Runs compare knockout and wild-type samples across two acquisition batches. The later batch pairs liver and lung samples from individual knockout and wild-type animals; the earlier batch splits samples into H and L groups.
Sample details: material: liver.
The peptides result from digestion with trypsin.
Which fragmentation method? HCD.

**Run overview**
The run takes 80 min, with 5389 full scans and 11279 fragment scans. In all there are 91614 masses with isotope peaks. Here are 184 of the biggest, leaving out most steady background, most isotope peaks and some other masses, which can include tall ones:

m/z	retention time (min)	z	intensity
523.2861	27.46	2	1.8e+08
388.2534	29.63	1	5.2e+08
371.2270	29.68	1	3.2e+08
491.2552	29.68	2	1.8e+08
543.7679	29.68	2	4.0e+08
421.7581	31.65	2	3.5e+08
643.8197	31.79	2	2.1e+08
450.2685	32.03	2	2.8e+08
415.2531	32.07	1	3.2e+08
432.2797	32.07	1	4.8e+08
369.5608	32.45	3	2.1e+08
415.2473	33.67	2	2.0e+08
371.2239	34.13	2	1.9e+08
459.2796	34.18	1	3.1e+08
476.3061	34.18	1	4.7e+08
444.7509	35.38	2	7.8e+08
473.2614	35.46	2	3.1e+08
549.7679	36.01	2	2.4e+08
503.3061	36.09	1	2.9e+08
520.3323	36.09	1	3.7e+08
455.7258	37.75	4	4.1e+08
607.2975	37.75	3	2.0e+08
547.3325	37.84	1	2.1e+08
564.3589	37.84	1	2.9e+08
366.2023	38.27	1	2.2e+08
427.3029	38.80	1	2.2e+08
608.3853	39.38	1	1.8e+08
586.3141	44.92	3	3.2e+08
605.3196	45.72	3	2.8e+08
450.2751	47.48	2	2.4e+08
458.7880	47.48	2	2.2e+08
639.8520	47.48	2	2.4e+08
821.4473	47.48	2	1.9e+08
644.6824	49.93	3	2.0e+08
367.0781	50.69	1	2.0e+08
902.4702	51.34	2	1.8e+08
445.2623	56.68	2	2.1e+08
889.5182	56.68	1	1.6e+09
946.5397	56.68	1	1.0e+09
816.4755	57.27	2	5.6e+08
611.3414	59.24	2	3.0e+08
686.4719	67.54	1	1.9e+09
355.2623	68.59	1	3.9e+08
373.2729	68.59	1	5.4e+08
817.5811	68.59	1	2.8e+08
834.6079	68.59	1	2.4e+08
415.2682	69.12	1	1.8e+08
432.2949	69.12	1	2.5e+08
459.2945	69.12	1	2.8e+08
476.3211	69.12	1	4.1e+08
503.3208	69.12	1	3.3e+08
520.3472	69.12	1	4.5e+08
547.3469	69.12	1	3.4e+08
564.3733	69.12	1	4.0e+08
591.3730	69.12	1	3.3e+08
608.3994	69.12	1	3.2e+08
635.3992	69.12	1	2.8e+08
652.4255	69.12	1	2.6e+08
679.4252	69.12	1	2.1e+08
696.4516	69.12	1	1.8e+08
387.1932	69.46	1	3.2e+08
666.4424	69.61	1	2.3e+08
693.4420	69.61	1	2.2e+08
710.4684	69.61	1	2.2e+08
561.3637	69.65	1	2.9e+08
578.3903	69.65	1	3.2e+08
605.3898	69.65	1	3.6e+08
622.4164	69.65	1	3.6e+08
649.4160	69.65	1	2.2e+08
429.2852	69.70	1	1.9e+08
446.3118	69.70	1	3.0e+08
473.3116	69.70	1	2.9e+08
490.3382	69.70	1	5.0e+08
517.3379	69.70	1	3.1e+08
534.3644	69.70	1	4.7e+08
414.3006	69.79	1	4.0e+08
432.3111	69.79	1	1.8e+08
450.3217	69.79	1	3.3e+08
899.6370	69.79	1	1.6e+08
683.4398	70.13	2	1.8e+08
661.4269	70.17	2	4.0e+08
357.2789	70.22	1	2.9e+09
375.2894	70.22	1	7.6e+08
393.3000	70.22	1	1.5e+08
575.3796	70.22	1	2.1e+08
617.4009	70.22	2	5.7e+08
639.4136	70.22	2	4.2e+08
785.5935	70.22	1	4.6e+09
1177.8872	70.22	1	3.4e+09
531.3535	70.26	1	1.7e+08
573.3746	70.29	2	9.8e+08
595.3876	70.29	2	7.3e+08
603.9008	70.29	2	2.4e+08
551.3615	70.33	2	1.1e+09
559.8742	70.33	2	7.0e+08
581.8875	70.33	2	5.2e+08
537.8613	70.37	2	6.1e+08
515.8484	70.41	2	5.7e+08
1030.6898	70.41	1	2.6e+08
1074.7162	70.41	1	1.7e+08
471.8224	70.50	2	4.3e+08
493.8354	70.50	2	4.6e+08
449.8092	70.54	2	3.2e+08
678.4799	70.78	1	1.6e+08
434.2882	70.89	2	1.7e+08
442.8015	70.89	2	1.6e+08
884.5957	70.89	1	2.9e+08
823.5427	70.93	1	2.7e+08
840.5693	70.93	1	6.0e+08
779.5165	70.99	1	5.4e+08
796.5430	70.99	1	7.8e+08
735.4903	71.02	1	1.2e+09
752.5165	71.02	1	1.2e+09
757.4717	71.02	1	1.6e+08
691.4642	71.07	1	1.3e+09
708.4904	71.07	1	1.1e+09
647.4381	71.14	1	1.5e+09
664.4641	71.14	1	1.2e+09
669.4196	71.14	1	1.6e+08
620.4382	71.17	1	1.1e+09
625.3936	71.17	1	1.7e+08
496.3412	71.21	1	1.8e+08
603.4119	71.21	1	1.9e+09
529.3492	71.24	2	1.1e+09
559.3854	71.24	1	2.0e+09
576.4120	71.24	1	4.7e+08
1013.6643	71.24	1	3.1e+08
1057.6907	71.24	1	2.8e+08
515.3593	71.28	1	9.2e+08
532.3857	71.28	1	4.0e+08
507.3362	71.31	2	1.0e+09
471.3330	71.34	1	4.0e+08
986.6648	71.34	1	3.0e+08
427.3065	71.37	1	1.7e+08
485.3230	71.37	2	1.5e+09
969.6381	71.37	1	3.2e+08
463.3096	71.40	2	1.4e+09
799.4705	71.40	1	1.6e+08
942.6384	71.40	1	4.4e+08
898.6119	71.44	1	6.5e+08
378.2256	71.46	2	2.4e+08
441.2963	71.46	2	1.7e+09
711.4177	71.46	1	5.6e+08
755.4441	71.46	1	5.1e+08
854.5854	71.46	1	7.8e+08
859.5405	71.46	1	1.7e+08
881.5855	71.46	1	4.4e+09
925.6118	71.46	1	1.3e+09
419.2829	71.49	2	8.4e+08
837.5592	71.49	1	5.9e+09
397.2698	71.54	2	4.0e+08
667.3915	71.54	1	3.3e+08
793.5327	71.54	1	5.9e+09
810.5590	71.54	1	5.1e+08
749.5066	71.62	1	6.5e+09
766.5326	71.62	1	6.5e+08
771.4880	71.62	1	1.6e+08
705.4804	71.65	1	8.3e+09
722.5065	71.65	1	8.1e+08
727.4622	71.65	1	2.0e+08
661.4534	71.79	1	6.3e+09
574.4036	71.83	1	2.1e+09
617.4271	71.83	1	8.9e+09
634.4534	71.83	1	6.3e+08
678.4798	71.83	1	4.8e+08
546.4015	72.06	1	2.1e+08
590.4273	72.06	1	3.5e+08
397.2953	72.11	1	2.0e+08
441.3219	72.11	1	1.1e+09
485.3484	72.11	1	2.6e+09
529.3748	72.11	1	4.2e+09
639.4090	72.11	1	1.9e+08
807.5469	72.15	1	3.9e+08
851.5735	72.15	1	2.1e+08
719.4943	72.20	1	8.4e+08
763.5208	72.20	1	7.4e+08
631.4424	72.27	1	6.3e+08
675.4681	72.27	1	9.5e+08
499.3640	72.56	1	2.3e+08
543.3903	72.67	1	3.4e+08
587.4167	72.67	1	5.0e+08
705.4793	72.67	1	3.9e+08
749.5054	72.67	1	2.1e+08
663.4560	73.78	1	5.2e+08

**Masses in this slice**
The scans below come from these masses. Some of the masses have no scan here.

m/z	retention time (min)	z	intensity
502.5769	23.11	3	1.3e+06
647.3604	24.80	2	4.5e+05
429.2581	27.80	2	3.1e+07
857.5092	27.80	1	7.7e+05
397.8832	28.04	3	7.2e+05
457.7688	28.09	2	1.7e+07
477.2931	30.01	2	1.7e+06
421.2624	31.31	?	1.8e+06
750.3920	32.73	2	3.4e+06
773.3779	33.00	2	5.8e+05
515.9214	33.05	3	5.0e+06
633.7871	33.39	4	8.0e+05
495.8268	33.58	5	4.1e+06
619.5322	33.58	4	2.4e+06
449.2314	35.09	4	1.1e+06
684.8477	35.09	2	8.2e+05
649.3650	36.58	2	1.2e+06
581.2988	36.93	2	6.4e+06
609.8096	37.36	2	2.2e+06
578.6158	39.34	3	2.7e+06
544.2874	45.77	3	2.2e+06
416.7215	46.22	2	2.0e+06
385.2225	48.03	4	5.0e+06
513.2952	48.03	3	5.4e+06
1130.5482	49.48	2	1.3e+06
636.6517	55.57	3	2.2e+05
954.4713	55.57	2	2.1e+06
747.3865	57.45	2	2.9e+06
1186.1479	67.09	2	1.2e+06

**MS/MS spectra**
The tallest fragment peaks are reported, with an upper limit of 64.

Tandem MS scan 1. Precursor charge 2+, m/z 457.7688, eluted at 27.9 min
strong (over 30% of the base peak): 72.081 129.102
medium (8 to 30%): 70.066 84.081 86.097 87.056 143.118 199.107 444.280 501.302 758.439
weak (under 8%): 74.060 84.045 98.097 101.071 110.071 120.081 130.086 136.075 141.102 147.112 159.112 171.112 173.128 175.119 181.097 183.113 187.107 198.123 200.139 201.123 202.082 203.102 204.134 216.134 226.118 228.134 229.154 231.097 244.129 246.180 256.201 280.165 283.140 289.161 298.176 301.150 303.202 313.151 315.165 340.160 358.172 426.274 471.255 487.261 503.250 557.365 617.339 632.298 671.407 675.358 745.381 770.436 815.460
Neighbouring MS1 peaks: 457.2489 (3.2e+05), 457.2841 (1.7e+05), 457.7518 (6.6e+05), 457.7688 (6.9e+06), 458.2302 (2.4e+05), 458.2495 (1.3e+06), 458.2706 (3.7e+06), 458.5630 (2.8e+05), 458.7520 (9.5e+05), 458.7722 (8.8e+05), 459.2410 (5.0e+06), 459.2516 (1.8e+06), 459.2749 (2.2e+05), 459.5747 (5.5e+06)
Possible peptides:
1) (cam)-VSNLPTVK, probability 75%
2) other, probability 25%
Peaks accounted for: 147.112 (y1), 246.180 (y2), 444.280 (y4), 557.365 (y5), 671.407 (y6), 758.439 (y7), 244.129 (b2), 358.172 (b3), 471.255 (b4), 130.086 (y1-NH3), 229.154 (y2-NH3), 426.274 (y4-H2O), 226.118 (b2-H2O), 340.160 (b3-H2O), 129.102 (a1), 216.134 (a2), 171.112 (int(PT-CO)), 173.128 (int(TV-CO)), 181.097 (int(PT-H2O)), 183.113 (int(TV-H2O)), 199.107 (int(PT)), 200.139 (int(NL-CO)), 201.123 (int(TV)), 202.082 (int(SN)), 228.134 (int(NL)), 280.165 (int(PTV-H2O)), 298.176 (int(PTV)), 315.165 (int(SNL)), 70.066 (Imm-P), 72.081 (Imm-V), 74.060 (Imm-T), 84.081 (Imm-K-NH3), 86.097 (Imm-L/I), 87.056 (Imm-N)

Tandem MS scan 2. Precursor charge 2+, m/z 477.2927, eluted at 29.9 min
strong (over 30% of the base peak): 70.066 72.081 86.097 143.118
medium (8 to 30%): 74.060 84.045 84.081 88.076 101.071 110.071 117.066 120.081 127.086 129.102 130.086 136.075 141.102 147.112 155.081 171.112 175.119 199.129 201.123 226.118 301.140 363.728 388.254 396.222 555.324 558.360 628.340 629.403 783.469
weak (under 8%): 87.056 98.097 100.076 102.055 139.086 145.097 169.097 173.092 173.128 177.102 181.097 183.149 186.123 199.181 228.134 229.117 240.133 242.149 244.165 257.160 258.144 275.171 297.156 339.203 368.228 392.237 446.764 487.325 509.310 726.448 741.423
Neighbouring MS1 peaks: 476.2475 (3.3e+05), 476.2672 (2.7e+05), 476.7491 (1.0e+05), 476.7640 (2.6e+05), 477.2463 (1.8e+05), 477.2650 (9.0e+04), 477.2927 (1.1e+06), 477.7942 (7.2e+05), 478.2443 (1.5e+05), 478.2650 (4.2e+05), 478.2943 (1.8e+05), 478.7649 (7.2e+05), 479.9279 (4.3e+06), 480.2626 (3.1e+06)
Possible peptides:
1) AVGPAAVIQK, probability 99%
Peaks accounted for: 147.112 (y1), 275.171 (y2), 388.254 (y3), 487.325 (y4), 558.360 (y5), 629.403 (y6), 726.448 (y7), 363.728 (y7++), 783.469 (y8), 392.237 (y8++), 171.112 (b2), 228.134 (b3), 396.222 (b5), 129.102 (y1-H2O), 130.086 (y1-NH3), 257.160 (y2-H2O), 258.144 (y2-NH3), 143.118 (a2), 368.228 (a5), 127.086 (int(GP-CO)), 141.102 (int(PA-CO)), 155.081 (int(GP)), 169.097 (int(PA)), 226.118 (int(GPA)), 240.133 (int(PAA)), 242.149 (int(IQ)), 297.156 (int(GPAA)), 339.203 (int(PAAV)), 70.066 (Imm-P), 72.081 (Imm-V), 84.045 (Imm-Q-NH3), 84.081 (Imm-K-NH3), 86.097 (Imm-L/I), 101.071 (Imm-Q)

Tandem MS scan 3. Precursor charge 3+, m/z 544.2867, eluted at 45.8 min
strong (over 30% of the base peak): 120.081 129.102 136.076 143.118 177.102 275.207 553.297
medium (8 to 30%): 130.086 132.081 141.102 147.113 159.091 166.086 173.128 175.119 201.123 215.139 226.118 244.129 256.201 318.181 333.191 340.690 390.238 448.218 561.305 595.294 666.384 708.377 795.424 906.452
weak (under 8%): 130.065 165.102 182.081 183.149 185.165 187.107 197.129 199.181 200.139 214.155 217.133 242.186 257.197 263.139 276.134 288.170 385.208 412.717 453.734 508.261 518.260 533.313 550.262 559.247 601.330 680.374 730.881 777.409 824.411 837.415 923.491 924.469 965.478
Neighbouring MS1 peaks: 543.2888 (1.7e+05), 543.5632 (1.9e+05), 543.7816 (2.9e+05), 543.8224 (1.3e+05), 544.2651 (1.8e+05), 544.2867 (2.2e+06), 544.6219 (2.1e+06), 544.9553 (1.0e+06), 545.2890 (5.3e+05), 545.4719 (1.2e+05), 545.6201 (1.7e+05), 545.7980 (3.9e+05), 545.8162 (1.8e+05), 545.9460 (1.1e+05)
Possible peptides:
1) (cam)-FKDIFQEIYDKK, probability 70%
2) other, probability 30%
Peaks accounted for: 147.113 (y1), 275.207 (y2), 390.238 (y3), 553.297 (y4), 666.384 (y5), 795.424 (y6), 923.491 (y7), 333.191 (b2), 448.218 (b3), 561.305 (b4), 708.377 (b5), 965.478 (b7), 129.102 (y1-H2O), 130.086 (y1-NH3), 257.197 (y2-H2O), 187.107 (y3-NH3++), 777.409 (y6-H2O), 906.452 (y7-NH3), 453.734 (y7-NH3++), 177.102 (a1), 680.374 (a5), 244.129 (int(KD)), 276.134 (int(FQ)), 518.260 (int(IFQE)), 120.081 (Imm-F), 136.076 (Imm-Y)

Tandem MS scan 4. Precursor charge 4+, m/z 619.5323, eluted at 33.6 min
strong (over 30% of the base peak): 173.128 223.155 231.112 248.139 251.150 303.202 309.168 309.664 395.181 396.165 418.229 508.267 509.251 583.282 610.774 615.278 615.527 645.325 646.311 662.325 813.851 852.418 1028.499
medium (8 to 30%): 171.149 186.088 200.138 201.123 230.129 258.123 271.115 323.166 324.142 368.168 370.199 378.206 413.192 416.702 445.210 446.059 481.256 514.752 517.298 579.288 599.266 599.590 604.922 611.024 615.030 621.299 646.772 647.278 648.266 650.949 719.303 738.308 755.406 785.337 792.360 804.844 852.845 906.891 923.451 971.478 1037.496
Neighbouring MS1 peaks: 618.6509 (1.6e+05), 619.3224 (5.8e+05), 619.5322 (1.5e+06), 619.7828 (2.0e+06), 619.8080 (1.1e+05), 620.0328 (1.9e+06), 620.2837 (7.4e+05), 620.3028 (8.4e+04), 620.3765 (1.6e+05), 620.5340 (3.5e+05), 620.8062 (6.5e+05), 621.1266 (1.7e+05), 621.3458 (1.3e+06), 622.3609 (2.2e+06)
Possible peptides:
1) QFHLHWGSSDDHGSEHTVDGVK, probability 99%
Peaks accounted for: 303.202 (y3), 418.229 (y4), 517.298 (y5), 755.406 (y7), 378.206 (y7++), 971.478 (y9), 1028.499 (y10), 514.752 (y10++), 583.282 (y11++), 785.337 (y15++), 813.851 (y16++), 906.891 (y17++), 413.192 (b3), 804.844 (y16-H2O++), 258.123 (b2-H2O), 395.181 (b3-H2O), 396.165 (b3-NH3), 508.267 (b4-H2O), 509.251 (b4-NH3), 645.325 (b5-H2O), 646.311 (b5-NH3), 323.166 (b5-H2O++), 445.210 (b7-NH3++), 646.772 (b11-H2O++), 248.139 (a2), 615.030 (p-H2O++++), 615.278 (p-NH3++++), 173.128 (int(TV-CO)), 201.123 (int(TV)), 223.155 (int(HL-CO)), 251.150 (int(HL)), 615.527 (p-NH3++++ isotope), 647.278 (b11-H2O++ isotope)

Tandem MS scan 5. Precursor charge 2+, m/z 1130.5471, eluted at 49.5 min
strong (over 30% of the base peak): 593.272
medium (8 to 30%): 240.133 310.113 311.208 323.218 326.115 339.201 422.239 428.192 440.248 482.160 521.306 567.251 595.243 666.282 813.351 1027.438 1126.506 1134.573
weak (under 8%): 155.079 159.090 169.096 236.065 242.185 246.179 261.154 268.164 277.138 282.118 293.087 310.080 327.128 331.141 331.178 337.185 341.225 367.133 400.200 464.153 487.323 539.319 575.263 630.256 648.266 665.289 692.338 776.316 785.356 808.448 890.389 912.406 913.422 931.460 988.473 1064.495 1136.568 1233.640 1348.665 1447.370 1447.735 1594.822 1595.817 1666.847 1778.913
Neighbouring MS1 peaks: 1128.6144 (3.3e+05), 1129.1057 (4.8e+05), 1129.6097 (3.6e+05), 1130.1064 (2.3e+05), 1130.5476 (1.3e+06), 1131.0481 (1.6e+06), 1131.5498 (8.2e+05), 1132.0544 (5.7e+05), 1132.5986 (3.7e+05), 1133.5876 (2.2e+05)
Possible peptides:
1) (cam)-DHGDLAFVDVPNDSSFQIVK, probability 65%
2) DH(cam)GDLAFVDVPNDSSFQIVK, probability 10%
3) other, probability 25%
Peaks accounted for under the best match: 246.179 (y2), 487.323 (y4), 808.448 (y7), 1134.573 (y10), 1233.640 (y11), 1348.665 (y12), 1447.735 (y13), 1594.822 (y14), 1778.913 (y16), 310.113 (b2), 367.133 (b3), 482.160 (b4), 595.243 (b5), 666.282 (b6), 813.351 (b7), 912.406 (b8), 1027.438 (b9), 1126.506 (b10), 464.153 (b4-H2O), 648.266 (b6-H2O), 282.118 (a2), 567.251 (a5), 785.356 (a7), 327.128 (int(PND)), 1595.817 (y14 isotope)

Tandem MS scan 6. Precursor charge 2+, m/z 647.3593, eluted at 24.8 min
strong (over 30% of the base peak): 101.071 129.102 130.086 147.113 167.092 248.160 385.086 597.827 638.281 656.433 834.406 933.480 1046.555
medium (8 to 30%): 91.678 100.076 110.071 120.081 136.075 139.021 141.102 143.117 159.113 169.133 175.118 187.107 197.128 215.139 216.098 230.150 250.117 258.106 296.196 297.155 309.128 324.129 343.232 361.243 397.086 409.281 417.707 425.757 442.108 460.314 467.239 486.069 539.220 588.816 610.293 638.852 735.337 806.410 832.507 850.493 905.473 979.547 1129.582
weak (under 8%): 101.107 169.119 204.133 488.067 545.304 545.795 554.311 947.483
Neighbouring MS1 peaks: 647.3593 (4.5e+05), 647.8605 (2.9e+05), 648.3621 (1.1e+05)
Possible peptides:
1) VSQEH(cam)PVVLTK, probability 75%
2) other, probability 25%
Peaks accounted for: 147.113 (y1), 248.160 (y2), 361.243 (y3), 460.314 (y4), 656.433 (y6), 425.757 (y7++), 979.547 (y8), 554.311 (y9++), 597.827 (y10++), 187.107 (b2), 638.281 (b5), 735.337 (b6), 834.406 (b7), 417.707 (b7++), 933.480 (b8), 467.239 (b8++), 1046.555 (b9), 129.102 (y1-H2O), 130.086 (y1-NH3), 230.150 (y2-H2O), 343.232 (y3-H2O), 832.507 (y7-H2O), 545.304 (y9-H2O++), 545.795 (y9-NH3++), 588.816 (y10-H2O++), 297.155 (b3-H2O), 1129.582 (b10-H2O), 159.113 (a2), 610.293 (a5), 806.410 (a7), 638.852 (p-NH3++), 169.133 (int(PV-CO)), 197.128 (int(PV)), 215.139 (int(LT)), 216.098 (int(SQ)), 258.106 (int(QE)), 296.196 (int(PVV)), 324.129 (int(EH(cam))), 409.281 (int(PVVL)), 539.220 (int(SQEH(cam))), 101.071 (Imm-Q), 101.107 (Imm-K), 110.071 (Imm-H)

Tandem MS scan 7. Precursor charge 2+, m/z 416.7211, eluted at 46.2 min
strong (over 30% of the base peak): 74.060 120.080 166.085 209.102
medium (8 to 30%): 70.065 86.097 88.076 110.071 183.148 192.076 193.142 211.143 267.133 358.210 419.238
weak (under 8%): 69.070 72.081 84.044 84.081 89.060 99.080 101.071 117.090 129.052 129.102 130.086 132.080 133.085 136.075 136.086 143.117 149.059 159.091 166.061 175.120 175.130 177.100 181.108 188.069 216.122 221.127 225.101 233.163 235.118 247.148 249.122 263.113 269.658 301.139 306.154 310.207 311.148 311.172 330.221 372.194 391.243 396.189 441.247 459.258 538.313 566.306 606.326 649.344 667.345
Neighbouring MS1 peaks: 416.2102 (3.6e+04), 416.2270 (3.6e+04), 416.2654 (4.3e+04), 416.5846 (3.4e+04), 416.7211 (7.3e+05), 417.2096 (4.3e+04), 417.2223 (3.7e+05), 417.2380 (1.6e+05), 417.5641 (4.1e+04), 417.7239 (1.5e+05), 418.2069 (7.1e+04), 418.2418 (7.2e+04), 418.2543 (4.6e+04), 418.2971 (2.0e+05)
Possible peptides:
1) AHPLFTF, probability 95%
Peaks accounted for: 166.085 (y1), 267.133 (y2), 209.102 (b2), 306.154 (b3), 419.238 (b4), 566.306 (b5), 249.122 (y2-H2O), 396.189 (y3-H2O), 606.326 (y5-H2O), 372.194 (y6-H2O++), 649.344 (b6-H2O), 181.108 (a2), 391.243 (a4), 538.313 (a5), 183.148 (int(PL-CO)), 211.143 (int(PL)), 235.118 (int(HP)), 358.210 (int(PLF)), 459.258 (int(PLFT)), 70.065 (Imm-P), 74.060 (Imm-T), 86.097 (Imm-L/I), 110.071 (Imm-H), 120.080 (Imm-F)

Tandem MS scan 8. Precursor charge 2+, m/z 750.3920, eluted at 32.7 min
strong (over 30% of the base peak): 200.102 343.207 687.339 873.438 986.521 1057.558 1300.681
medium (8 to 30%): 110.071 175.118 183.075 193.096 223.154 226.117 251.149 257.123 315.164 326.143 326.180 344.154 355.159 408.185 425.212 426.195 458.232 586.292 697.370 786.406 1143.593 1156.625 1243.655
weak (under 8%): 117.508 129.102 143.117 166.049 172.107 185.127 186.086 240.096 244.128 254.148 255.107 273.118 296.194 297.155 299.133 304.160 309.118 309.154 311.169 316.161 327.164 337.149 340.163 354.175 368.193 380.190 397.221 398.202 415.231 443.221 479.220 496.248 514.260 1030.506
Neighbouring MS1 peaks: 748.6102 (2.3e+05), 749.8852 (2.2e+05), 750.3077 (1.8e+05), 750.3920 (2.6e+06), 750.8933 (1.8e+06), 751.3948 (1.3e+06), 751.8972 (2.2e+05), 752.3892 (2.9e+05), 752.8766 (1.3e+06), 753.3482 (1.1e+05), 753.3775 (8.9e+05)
Possible peptides:
1) AQGSVALSVTQDPAR, probability 99%
Peaks accounted for: 175.118 (y1), 343.207 (y3), 458.232 (y4), 586.292 (y5), 687.339 (y6), 786.406 (y7), 873.438 (y8), 986.521 (y9), 1057.558 (y10), 1156.625 (y11), 1243.655 (y12), 1300.681 (y13), 200.102 (b2), 257.123 (b3), 344.154 (b4), 443.221 (b5), 514.260 (b6), 326.180 (y3-NH3), 183.075 (b2-NH3), 240.096 (b3-NH3), 326.143 (b4-H2O), 425.212 (b5-H2O), 426.195 (b5-NH3), 496.248 (b6-H2O), 172.107 (a2), 316.161 (a4), 185.127 (int(AL)), 186.086 (int(QG)), 226.117 (int(GSV-H2O)), 244.128 (int(GSV)), 255.107 (int(QGS-H2O)), 273.118 (int(QGS)), 315.164 (int(GSVA))

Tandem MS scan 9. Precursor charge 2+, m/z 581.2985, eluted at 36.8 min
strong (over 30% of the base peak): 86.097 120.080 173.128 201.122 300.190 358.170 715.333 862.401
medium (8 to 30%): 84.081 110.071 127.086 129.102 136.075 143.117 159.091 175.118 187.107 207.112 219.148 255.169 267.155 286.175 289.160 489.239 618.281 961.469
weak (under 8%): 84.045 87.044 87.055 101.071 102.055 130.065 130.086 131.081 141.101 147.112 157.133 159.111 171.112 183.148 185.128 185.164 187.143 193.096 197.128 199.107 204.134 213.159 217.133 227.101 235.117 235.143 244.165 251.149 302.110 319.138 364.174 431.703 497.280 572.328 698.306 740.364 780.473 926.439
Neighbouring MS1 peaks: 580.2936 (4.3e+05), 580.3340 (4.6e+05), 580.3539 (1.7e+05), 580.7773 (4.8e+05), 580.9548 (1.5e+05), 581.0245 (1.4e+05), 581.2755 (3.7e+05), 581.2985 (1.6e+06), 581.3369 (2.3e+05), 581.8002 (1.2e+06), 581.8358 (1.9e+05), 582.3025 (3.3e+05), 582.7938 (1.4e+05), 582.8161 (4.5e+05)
Possible peptides:
1) SLVFPEAENR, probability 99%
Peaks accounted for: 175.118 (y1), 289.160 (y2), 489.239 (y4), 618.281 (y5), 715.333 (y6), 358.170 (y6++), 862.401 (y7), 431.703 (y7++), 961.469 (y8), 201.122 (b2), 300.190 (b3), 698.306 (y6-NH3), 173.128 (a2), 185.164 (int(LV-CO)), 199.107 (int(PE-CO)), 213.159 (int(LV)), 227.101 (int(PE)), 84.045 (Imm-E-H2O), 86.097 (Imm-L/I), 87.055 (Imm-N), 102.055 (Imm-E), 120.080 (Imm-F)

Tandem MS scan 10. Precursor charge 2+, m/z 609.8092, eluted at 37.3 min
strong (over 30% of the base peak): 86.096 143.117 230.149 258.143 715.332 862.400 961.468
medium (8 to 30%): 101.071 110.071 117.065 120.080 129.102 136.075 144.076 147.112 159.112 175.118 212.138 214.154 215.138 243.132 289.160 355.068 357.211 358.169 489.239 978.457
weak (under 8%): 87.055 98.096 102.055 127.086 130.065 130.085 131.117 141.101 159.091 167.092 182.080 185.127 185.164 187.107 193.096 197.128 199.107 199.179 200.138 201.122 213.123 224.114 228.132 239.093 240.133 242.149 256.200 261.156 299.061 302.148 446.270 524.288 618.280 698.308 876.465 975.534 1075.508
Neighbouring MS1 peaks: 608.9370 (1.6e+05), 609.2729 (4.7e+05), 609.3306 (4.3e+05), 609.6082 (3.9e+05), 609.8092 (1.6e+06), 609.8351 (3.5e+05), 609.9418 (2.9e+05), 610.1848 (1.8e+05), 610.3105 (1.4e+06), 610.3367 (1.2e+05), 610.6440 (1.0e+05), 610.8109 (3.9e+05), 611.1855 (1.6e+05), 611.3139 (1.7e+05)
Against scan 9, the neutral mass is about 57.02 Da heavier. Shared peaks include that scan's y1, y2, y4, y5, y6, y6++, y7 and y8. Moved by the same mass: that scan's b2 to 258.143, b3 to 357.211.
Possible peptides:
1) (cam)-SLVFPEAENR, probability 60%
2) other, probability 40%
Peaks accounted for: 175.118 (y1), 289.160 (y2), 489.239 (y4), 618.280 (y5), 715.332 (y6), 358.169 (y6++), 862.400 (y7), 961.468 (y8), 258.143 (b2), 357.211 (b3), 698.308 (y6-NH3), 240.133 (b2-H2O), 117.065 (a1), 230.149 (a2), 86.096 (Imm-L/I), 87.055 (Imm-N), 102.055 (Imm-E), 120.080 (Imm-F)

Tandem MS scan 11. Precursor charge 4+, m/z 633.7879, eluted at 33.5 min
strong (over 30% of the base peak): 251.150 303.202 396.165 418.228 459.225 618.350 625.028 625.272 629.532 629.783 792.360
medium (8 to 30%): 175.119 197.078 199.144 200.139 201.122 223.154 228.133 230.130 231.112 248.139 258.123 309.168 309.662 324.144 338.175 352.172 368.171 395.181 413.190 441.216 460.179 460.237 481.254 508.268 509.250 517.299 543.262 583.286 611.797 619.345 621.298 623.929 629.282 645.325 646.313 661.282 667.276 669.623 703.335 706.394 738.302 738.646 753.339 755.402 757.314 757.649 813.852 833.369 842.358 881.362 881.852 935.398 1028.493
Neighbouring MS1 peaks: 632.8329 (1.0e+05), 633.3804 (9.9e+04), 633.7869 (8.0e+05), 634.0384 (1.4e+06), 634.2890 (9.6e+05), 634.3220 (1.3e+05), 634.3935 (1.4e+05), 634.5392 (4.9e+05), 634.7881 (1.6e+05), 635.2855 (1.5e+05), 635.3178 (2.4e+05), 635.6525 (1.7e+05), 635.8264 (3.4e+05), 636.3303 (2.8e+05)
Possible peptides:
1) QFHLHWGSSDDHGSE(cam)HTVDGVK, probability 40%
2) QFHLHWGSSDDH(cam)GSEHTVDGVK, probability 20%
3) QFHLHWGSSDDHGSEH(cam)TVDGVK, probability 10%
4) other, probability 30%
Peaks accounted for under the best match: 303.202 (y3), 418.228 (y4), 517.299 (y5), 618.350 (y6), 755.402 (y7), 1028.493 (y9), 543.262 (y10++), 611.797 (y11++), 813.852 (y15++), 842.358 (y16++), 935.398 (y17++), 623.929 (y17+++), 669.623 (y18+++), 413.190 (b3), 833.369 (y16-H2O++), 258.123 (b2-H2O), 395.181 (b3-H2O), 396.165 (b3-NH3), 508.268 (b4-H2O), 509.250 (b4-NH3), 645.325 (b5-H2O), 646.313 (b5-NH3), 248.139 (a2), 629.282 (p-H2O++++), 629.532 (p-NH3++++), 201.122 (int(TV)), 223.154 (int(HL-CO)), 251.150 (int(HL)), 324.144 (int(HW)), 629.783 (p-NH3++++ isotope)

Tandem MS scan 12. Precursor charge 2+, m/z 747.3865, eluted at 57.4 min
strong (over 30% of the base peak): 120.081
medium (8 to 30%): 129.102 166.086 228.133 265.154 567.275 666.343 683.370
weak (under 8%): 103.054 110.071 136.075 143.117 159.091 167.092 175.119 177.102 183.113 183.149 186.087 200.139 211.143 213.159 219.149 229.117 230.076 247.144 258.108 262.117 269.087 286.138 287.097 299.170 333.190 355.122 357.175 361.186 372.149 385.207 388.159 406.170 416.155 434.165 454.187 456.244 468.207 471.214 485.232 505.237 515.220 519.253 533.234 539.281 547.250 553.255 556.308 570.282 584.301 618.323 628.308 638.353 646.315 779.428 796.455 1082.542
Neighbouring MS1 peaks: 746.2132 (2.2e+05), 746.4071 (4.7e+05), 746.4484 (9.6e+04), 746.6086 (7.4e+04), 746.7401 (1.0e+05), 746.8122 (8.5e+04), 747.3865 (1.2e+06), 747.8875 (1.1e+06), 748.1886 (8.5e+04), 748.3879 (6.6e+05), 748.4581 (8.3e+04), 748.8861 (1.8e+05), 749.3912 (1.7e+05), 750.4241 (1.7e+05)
Possible peptides:
1) LNAGEVVIGDGGFVF, probability 99%
Peaks accounted for: 166.086 (y1), 265.154 (y2), 228.133 (b2), 299.170 (b3), 485.232 (b5), 584.301 (b6), 683.370 (b7), 796.455 (b8), 1082.542 (b12), 247.144 (y2-H2O), 468.207 (b5-NH3), 567.275 (b6-NH3), 666.343 (b7-NH3), 779.428 (b8-NH3), 200.139 (a2), 556.308 (a6), 186.087 (int(NA)), 213.159 (int(VI)), 229.117 (int(EV)), 230.076 (int(GDG)), 258.108 (int(AGE)), 262.117 (int(GGF)), 286.138 (int(GEV)), 287.097 (int(GDGG)), 357.175 (int(AGEV)), 361.186 (int(GGFV)), 372.149 (int(NAGE)), 385.207 (int(GEVV)), 120.081 (Imm-F)

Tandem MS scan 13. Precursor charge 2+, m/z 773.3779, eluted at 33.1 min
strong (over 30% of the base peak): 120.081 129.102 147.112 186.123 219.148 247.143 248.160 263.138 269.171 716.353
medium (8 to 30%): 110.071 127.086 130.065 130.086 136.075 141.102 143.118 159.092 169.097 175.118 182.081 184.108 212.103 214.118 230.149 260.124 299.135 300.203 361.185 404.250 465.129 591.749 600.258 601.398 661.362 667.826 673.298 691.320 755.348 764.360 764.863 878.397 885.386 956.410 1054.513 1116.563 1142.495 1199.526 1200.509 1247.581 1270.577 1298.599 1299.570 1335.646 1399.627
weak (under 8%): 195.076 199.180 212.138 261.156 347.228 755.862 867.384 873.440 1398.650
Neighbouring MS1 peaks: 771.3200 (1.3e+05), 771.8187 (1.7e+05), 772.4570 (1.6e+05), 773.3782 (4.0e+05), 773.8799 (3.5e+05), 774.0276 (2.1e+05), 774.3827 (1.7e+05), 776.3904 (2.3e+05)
Possible peptides:
1) NPSMSRPDAWGVTK, probability 99%
Peaks accounted for: 147.112 (y1), 248.160 (y2), 347.228 (y3), 404.250 (y4), 661.362 (y6), 873.440 (y8), 1116.563 (y10), 667.826 (y12++), 716.353 (y13++), 212.103 (b2), 299.135 (b3), 673.298 (b6), 885.386 (b8), 956.410 (b9), 1142.495 (b10), 1199.526 (b11), 600.258 (b11++), 1298.599 (b12), 1399.627 (b13), 129.102 (y1-H2O), 130.086 (y1-NH3), 230.149 (y2-H2O), 195.076 (b2-NH3), 867.384 (b8-H2O), 591.749 (b11-NH3++), 691.320 (b13-H2O++), 184.108 (a2), 764.360 (p-H2O++), 764.863 (p-NH3++), 159.092 (Imm-W)

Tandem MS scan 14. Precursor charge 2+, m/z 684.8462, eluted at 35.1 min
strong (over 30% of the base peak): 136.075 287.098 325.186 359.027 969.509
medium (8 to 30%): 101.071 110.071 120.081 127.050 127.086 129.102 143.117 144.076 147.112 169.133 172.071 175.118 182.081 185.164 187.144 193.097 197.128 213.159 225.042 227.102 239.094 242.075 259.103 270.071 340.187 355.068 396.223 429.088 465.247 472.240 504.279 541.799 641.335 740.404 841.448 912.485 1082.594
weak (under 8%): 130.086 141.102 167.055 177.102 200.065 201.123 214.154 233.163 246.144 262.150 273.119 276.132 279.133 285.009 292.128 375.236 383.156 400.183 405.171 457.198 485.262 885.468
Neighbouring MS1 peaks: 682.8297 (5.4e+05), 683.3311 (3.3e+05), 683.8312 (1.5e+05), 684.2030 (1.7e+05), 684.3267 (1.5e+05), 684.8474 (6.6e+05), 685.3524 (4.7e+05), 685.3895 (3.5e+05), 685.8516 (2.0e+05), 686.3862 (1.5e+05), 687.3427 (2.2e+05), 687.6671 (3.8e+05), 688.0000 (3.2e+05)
Possible peptides:
1) (cam)-NDIGATVHELSR, probability 75%
2) other, probability 25%
Peaks accounted for: 175.118 (y1), 262.150 (y2), 375.236 (y3), 504.279 (y4), 641.335 (y5), 740.404 (y6), 841.448 (y7), 912.485 (y8), 969.509 (y9), 485.262 (y9++), 1082.594 (y10), 541.799 (y10++), 172.071 (b1), 287.098 (b2), 400.183 (b3), 457.198 (b4), 270.071 (b2-NH3), 383.156 (b3-NH3), 144.076 (a1), 259.103 (a2), 201.123 (int(TV)), 110.071 (Imm-H)

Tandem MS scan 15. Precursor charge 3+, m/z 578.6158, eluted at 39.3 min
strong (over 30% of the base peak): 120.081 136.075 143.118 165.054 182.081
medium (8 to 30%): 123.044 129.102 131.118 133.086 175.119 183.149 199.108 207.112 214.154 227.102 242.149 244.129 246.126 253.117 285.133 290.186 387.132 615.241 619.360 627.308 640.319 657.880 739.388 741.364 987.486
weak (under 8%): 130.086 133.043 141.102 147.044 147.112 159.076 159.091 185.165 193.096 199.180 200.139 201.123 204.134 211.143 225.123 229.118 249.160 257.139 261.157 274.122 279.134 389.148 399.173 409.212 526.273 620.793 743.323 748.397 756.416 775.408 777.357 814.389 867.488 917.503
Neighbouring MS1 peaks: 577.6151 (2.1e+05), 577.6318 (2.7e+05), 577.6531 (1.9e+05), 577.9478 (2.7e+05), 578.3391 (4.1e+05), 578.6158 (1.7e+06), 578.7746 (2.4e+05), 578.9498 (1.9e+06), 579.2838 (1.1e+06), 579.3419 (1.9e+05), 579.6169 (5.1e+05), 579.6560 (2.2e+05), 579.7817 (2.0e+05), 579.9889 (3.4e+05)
Possible peptides:
1) IQFHNVKPEC(cam)LDAY, probability 98%
Peaks accounted for: 182.081 (y1), 253.117 (y2), 242.149 (b2), 526.273 (b4), 640.319 (b5), 739.388 (b6), 867.488 (b7), 627.308 (b10++), 741.364 (b12++), 225.123 (b2-NH3), 214.154 (a2), 199.108 (int(PE-CO)), 201.123 (int(LD-CO)), 227.102 (int(PE)), 229.118 (int(LD)), 246.126 (int(C(cam)L-CO)), 257.139 (int(FH-CO)), 274.122 (int(C(cam)L)), 285.133 (int(FH)), 387.132 (int(PEC(cam))), 389.148 (int(C(cam)LD)), 615.241 (int(PEC(cam)LD)), 120.081 (Imm-F), 133.043 (Imm-C(cam)), 136.075 (Imm-Y)

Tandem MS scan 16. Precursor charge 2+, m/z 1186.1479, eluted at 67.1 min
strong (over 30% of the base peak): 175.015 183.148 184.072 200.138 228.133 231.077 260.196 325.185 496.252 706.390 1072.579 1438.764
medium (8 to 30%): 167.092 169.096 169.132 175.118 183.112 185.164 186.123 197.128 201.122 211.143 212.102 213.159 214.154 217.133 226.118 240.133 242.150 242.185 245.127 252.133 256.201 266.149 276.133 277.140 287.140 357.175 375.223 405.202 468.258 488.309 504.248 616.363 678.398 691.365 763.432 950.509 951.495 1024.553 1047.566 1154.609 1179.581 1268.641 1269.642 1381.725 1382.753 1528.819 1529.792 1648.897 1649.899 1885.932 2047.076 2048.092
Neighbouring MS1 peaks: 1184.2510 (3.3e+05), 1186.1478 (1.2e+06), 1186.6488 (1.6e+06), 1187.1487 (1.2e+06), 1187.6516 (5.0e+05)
Possible peptides:
1) NLPPGPFPIPFFGNIFQLDLK, probability 99%
Peaks accounted for: 260.196 (y2), 375.223 (y3), 488.309 (y4), 616.363 (y5), 763.432 (y6), 1047.566 (y9), 1438.764 (y12), 1648.897 (y14), 2047.076 (y18), 1072.579 (y19++), 228.133 (b2), 325.185 (b3), 1381.725 (b13), 242.185 (y2-H2O), 200.138 (a2), 252.133 (int(PPG)), 357.175 (int(QLD)), 496.252 (int(PPGPF)), 1649.899 (y14 isotope), 2048.092 (y18 isotope)

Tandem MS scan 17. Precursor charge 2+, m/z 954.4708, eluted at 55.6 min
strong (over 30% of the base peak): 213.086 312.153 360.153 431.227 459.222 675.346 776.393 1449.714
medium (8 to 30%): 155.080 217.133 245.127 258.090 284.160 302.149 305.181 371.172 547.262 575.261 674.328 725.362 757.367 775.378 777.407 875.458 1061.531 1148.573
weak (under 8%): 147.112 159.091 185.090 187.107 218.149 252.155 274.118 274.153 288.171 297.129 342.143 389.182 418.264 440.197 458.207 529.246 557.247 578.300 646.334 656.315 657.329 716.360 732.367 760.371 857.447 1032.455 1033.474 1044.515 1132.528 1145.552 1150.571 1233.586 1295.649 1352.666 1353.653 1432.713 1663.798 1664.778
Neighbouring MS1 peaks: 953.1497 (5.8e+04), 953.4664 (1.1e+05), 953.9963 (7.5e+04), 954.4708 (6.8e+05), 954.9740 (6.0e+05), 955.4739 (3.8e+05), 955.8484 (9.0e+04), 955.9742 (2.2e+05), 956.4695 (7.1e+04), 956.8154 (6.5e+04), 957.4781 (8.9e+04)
Possible peptides:
1) FPDVPGFSWVTPC(cam)ISAK, probability 99%
Peaks accounted for: 147.112 (y1), 218.149 (y2), 305.181 (y3), 418.264 (y4), 578.300 (y5), 675.346 (y6), 776.393 (y7), 875.458 (y8), 1061.531 (y9), 1148.573 (y10), 1295.649 (y11), 1352.666 (y12), 1449.714 (y13), 725.362 (y13++), 1663.798 (y15), 245.127 (b2), 360.153 (b3), 459.222 (b4), 760.371 (b7), 1033.474 (b9), 1132.528 (b10), 1233.586 (b11), 657.329 (y6-H2O), 857.447 (y8-H2O), 1044.515 (y9-NH3), 716.360 (y13-H2O++), 342.143 (b3-H2O), 217.133 (a2), 431.227 (a4), 732.367 (a7), 155.080 (int(PG)), 185.090 (int(PD-CO)), 213.086 (int(PD)), 258.090 (int(PC(cam))), 274.118 (int(SW)), 302.149 (int(PGF)), 312.153 (int(PDV)), 371.172 (int(PC(cam)I)), 389.182 (int(PGFS)), 458.207 (int(VTPC(cam))), 529.246 (int(PC(cam)ISA)), 575.261 (int(PGFSW)), 674.328 (int(PGFSWV)), 159.091 (Imm-W)

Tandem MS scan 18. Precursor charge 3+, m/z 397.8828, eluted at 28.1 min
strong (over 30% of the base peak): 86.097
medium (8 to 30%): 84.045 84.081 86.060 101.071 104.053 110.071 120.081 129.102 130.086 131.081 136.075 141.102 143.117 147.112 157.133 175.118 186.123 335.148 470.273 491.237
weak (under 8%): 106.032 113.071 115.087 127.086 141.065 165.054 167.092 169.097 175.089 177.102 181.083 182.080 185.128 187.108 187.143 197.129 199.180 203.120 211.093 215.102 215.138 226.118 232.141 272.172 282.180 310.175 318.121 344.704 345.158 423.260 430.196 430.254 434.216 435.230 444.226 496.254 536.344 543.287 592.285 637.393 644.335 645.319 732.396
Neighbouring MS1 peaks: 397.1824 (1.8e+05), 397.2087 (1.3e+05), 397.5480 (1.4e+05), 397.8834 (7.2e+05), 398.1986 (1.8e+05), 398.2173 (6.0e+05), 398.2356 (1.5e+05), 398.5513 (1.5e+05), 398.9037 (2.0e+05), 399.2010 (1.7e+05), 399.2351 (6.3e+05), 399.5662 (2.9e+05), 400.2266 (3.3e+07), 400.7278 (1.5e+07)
Possible peptides:
1) (cam)-IKMVATGVC(cam)R, probability 70%
2) other, probability 30%
Peaks accounted for: 175.118 (y1), 335.148 (y2), 434.216 (y3), 491.237 (y4), 592.285 (y5), 318.121 (y2-NH3), 282.180 (b2-NH3), 141.102 (b2-H2O++), 143.117 (a1), 84.081 (Imm-K-NH3), 86.097 (Imm-L/I), 104.053 (Imm-M)

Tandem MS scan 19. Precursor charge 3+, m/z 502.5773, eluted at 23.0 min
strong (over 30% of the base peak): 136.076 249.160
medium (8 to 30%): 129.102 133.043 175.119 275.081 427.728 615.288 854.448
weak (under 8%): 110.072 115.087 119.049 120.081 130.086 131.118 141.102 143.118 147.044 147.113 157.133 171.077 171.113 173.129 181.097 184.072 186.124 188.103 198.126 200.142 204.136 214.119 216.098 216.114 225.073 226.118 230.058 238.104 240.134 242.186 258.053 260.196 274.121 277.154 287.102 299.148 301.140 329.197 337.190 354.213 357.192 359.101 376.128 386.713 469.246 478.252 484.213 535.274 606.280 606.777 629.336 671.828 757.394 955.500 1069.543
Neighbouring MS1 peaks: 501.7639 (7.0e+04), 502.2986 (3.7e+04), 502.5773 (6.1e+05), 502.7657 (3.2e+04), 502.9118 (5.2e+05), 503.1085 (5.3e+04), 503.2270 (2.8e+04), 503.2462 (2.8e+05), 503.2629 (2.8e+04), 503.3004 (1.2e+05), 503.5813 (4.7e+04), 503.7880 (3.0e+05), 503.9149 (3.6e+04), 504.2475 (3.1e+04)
Possible peptides:
1) YLC(cam)NTPQKPNDR, probability 99%
Peaks accounted for: 175.119 (y1), 629.336 (y5), 757.394 (y6), 854.448 (y7), 427.728 (y7++), 955.500 (y8), 478.252 (y8++), 1069.543 (y9), 535.274 (y9++), 615.288 (y10++), 671.828 (y11++), 277.154 (b2), 484.213 (y4-NH3), 469.246 (y8-H2O++), 606.280 (y10-H2O++), 606.777 (y10-NH3++), 249.160 (a2), 188.103 (int(NT-CO)), 198.126 (int(PQ-CO)), 216.098 (int(NT)), 226.118 (int(PQ)), 274.121 (int(LC(cam))), 275.081 (int(C(cam)N)), 354.213 (int(PQK)), 376.128 (int(C(cam)NT)), 133.043 (Imm-C(cam)), 136.076 (Imm-Y)

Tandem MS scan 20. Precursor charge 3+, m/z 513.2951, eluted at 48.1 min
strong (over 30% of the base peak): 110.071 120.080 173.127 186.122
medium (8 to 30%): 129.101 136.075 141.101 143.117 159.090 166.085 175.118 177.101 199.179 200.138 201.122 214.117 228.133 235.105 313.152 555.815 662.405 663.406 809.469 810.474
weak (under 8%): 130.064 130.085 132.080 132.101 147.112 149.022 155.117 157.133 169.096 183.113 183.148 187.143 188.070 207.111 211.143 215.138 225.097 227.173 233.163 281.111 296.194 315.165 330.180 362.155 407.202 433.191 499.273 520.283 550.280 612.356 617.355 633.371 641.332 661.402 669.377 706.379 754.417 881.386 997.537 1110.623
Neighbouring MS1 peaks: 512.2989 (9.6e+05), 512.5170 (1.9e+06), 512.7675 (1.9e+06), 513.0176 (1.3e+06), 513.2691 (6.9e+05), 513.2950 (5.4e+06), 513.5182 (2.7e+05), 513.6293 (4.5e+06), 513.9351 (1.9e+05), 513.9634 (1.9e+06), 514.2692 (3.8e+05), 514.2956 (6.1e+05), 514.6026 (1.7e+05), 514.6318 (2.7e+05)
Possible peptides:
1) SLNILDKLEHLSR, probability 99%
Peaks accounted for: 175.118 (y1), 641.332 (y5), 754.417 (y6), 997.537 (y8), 499.273 (y8++), 1110.623 (y9), 555.815 (y9++), 612.356 (y10++), 669.377 (y11++), 201.122 (b2), 315.165 (b3), 183.113 (b2-H2O), 173.127 (a2), 110.071 (Imm-H)

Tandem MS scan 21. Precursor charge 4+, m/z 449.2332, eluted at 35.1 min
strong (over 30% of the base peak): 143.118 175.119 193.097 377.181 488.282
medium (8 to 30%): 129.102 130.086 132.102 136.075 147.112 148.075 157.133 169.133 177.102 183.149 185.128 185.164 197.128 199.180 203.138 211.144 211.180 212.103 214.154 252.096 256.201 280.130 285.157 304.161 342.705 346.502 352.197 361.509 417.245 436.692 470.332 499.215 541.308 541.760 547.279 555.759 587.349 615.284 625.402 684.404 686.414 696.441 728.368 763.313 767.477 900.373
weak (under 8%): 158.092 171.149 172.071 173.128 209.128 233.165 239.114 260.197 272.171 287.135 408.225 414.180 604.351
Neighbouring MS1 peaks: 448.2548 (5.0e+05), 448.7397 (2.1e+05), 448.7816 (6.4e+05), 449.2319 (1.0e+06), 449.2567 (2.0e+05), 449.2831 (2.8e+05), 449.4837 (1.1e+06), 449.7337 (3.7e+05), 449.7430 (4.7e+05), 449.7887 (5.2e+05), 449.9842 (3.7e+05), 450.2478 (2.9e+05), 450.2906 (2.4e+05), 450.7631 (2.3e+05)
Possible peptides:
1) (cam)-YGAHNYHPLPVALER, probability 65%
2) YGAH(cam)NYHPLPVALER, probability 5%
3) other, probability 30%
Peaks accounted for under the best match: 175.119 (y1), 304.161 (y2), 417.245 (y3), 209.128 (y3++), 488.282 (y4), 587.349 (y5), 684.404 (y6), 342.705 (y6++), 763.313 (b6), 900.373 (b7), 499.215 (b8++), 555.759 (b9++), 158.092 (y1-NH3), 287.135 (y2-NH3), 193.097 (a1), 136.075 (Imm-Y)

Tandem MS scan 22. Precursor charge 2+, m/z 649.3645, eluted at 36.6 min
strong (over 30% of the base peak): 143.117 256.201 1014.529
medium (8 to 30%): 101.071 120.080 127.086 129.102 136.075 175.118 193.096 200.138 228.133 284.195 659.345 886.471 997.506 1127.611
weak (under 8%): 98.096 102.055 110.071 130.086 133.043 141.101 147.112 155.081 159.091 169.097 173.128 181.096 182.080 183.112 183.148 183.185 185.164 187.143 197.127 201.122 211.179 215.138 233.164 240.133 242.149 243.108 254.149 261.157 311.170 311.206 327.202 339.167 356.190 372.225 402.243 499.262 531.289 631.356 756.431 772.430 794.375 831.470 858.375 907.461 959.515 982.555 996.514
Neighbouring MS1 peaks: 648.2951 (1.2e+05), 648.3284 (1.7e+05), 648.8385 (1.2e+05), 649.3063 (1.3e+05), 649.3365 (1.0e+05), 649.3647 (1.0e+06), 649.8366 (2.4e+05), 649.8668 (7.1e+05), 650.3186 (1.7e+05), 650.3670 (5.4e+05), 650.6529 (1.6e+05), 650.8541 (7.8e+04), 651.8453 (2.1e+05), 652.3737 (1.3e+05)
Possible peptides:
1) (cam)-LLQNIQENIR, probability 85%
2) other, probability 15%
Peaks accounted for: 175.118 (y1), 402.243 (y3), 531.289 (y4), 659.345 (y5), 772.430 (y6), 886.471 (y7), 1014.529 (y8), 1127.611 (y9), 284.195 (b2), 996.514 (y8-H2O), 997.506 (y8-NH3), 143.117 (a1), 256.201 (a2), 200.138 (int(NI-CO)), 228.133 (int(NI)), 242.149 (int(LQ)), 243.108 (int(QN)), 356.190 (int(LQN)), 101.071 (Imm-Q), 102.055 (Imm-E)

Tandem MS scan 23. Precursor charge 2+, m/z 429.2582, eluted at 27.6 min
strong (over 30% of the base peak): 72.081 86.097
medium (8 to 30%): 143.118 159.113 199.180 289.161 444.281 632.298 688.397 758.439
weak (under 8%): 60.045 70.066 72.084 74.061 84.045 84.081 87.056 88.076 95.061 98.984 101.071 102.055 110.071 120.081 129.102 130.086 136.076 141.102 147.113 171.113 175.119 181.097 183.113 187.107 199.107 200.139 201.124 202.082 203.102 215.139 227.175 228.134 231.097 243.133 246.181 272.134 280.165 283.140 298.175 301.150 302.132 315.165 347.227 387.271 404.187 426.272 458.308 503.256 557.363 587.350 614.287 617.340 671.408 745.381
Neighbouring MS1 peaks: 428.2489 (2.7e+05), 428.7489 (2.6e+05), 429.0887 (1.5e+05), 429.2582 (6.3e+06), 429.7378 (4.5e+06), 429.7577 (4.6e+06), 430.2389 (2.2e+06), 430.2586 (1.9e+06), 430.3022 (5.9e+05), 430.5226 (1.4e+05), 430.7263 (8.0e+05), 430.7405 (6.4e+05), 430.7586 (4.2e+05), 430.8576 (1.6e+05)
Possible peptides:
1) VSNLPTVK, probability 99%
Peaks accounted for: 147.113 (y1), 246.181 (y2), 347.227 (y3), 444.281 (y4), 557.363 (y5), 671.408 (y6), 758.439 (y7), 187.107 (b2), 301.150 (b3), 129.102 (y1-H2O), 130.086 (y1-NH3), 426.272 (y4-H2O), 283.140 (b3-H2O), 159.113 (a2), 171.113 (int(PT-CO)), 181.097 (int(PT-H2O)), 183.113 (int(TV-H2O)), 199.107 (int(PT)), 200.139 (int(NL-CO)), 201.124 (int(TV)), 202.082 (int(SN)), 228.134 (int(NL)), 280.165 (int(PTV-H2O)), 298.175 (int(PTV)), 315.165 (int(SNL)), 60.045 (Imm-S), 70.066 (Imm-P), 72.081 (Imm-V), 74.061 (Imm-T), 84.081 (Imm-K-NH3), 86.097 (Imm-L/I), 87.056 (Imm-N)

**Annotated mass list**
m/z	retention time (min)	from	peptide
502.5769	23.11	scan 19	YLC(cam)NTPQKPNDR
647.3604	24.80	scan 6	VSQEH(cam)PVVLTK (uncertain)
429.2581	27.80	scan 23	VSNLPTVK
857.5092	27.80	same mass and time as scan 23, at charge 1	VSNLPTVK
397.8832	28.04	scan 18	(cam)-IKMVATGVC(cam)R (uncertain)
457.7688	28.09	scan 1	(cam)-VSNLPTVK (uncertain)
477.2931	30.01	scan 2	AVGPAAVIQK
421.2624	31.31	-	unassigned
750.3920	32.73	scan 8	AQGSVALSVTQDPAR
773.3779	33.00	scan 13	NPSMSRPDAWGVTK
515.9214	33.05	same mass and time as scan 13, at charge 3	NPSMSRPDAWGVTK
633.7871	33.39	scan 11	QFHLHWGSSDDHGSE(cam)HTVDGVK (only a guess)
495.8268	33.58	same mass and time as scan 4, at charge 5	QFHLHWGSSDDHGSEHTVDGVK
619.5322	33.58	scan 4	QFHLHWGSSDDHGSEHTVDGVK
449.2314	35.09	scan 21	(cam)-YGAHNYHPLPVALER (uncertain)
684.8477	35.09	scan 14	(cam)-NDIGATVHELSR (uncertain)
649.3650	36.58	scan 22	(cam)-LLQNIQENIR
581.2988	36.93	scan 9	SLVFPEAENR
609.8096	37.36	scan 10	(cam)-SLVFPEAENR (uncertain)
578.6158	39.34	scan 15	IQFHNVKPEC(cam)LDAY
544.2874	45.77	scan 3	(cam)-FKDIFQEIYDKK (uncertain)
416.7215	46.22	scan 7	AHPLFTF
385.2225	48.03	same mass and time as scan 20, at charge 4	SLNILDKLEHLSR
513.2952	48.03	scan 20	SLNILDKLEHLSR
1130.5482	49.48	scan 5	(cam)-DHGDLAFVDVPNDSSFQIVK (uncertain)
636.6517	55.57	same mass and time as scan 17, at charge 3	FPDVPGFSWVTPC(cam)ISAK
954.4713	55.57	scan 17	FPDVPGFSWVTPC(cam)ISAK
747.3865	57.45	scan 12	LNAGEVVIGDGGFVF
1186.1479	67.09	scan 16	NLPPGPFPIPFFGNIFQLDLK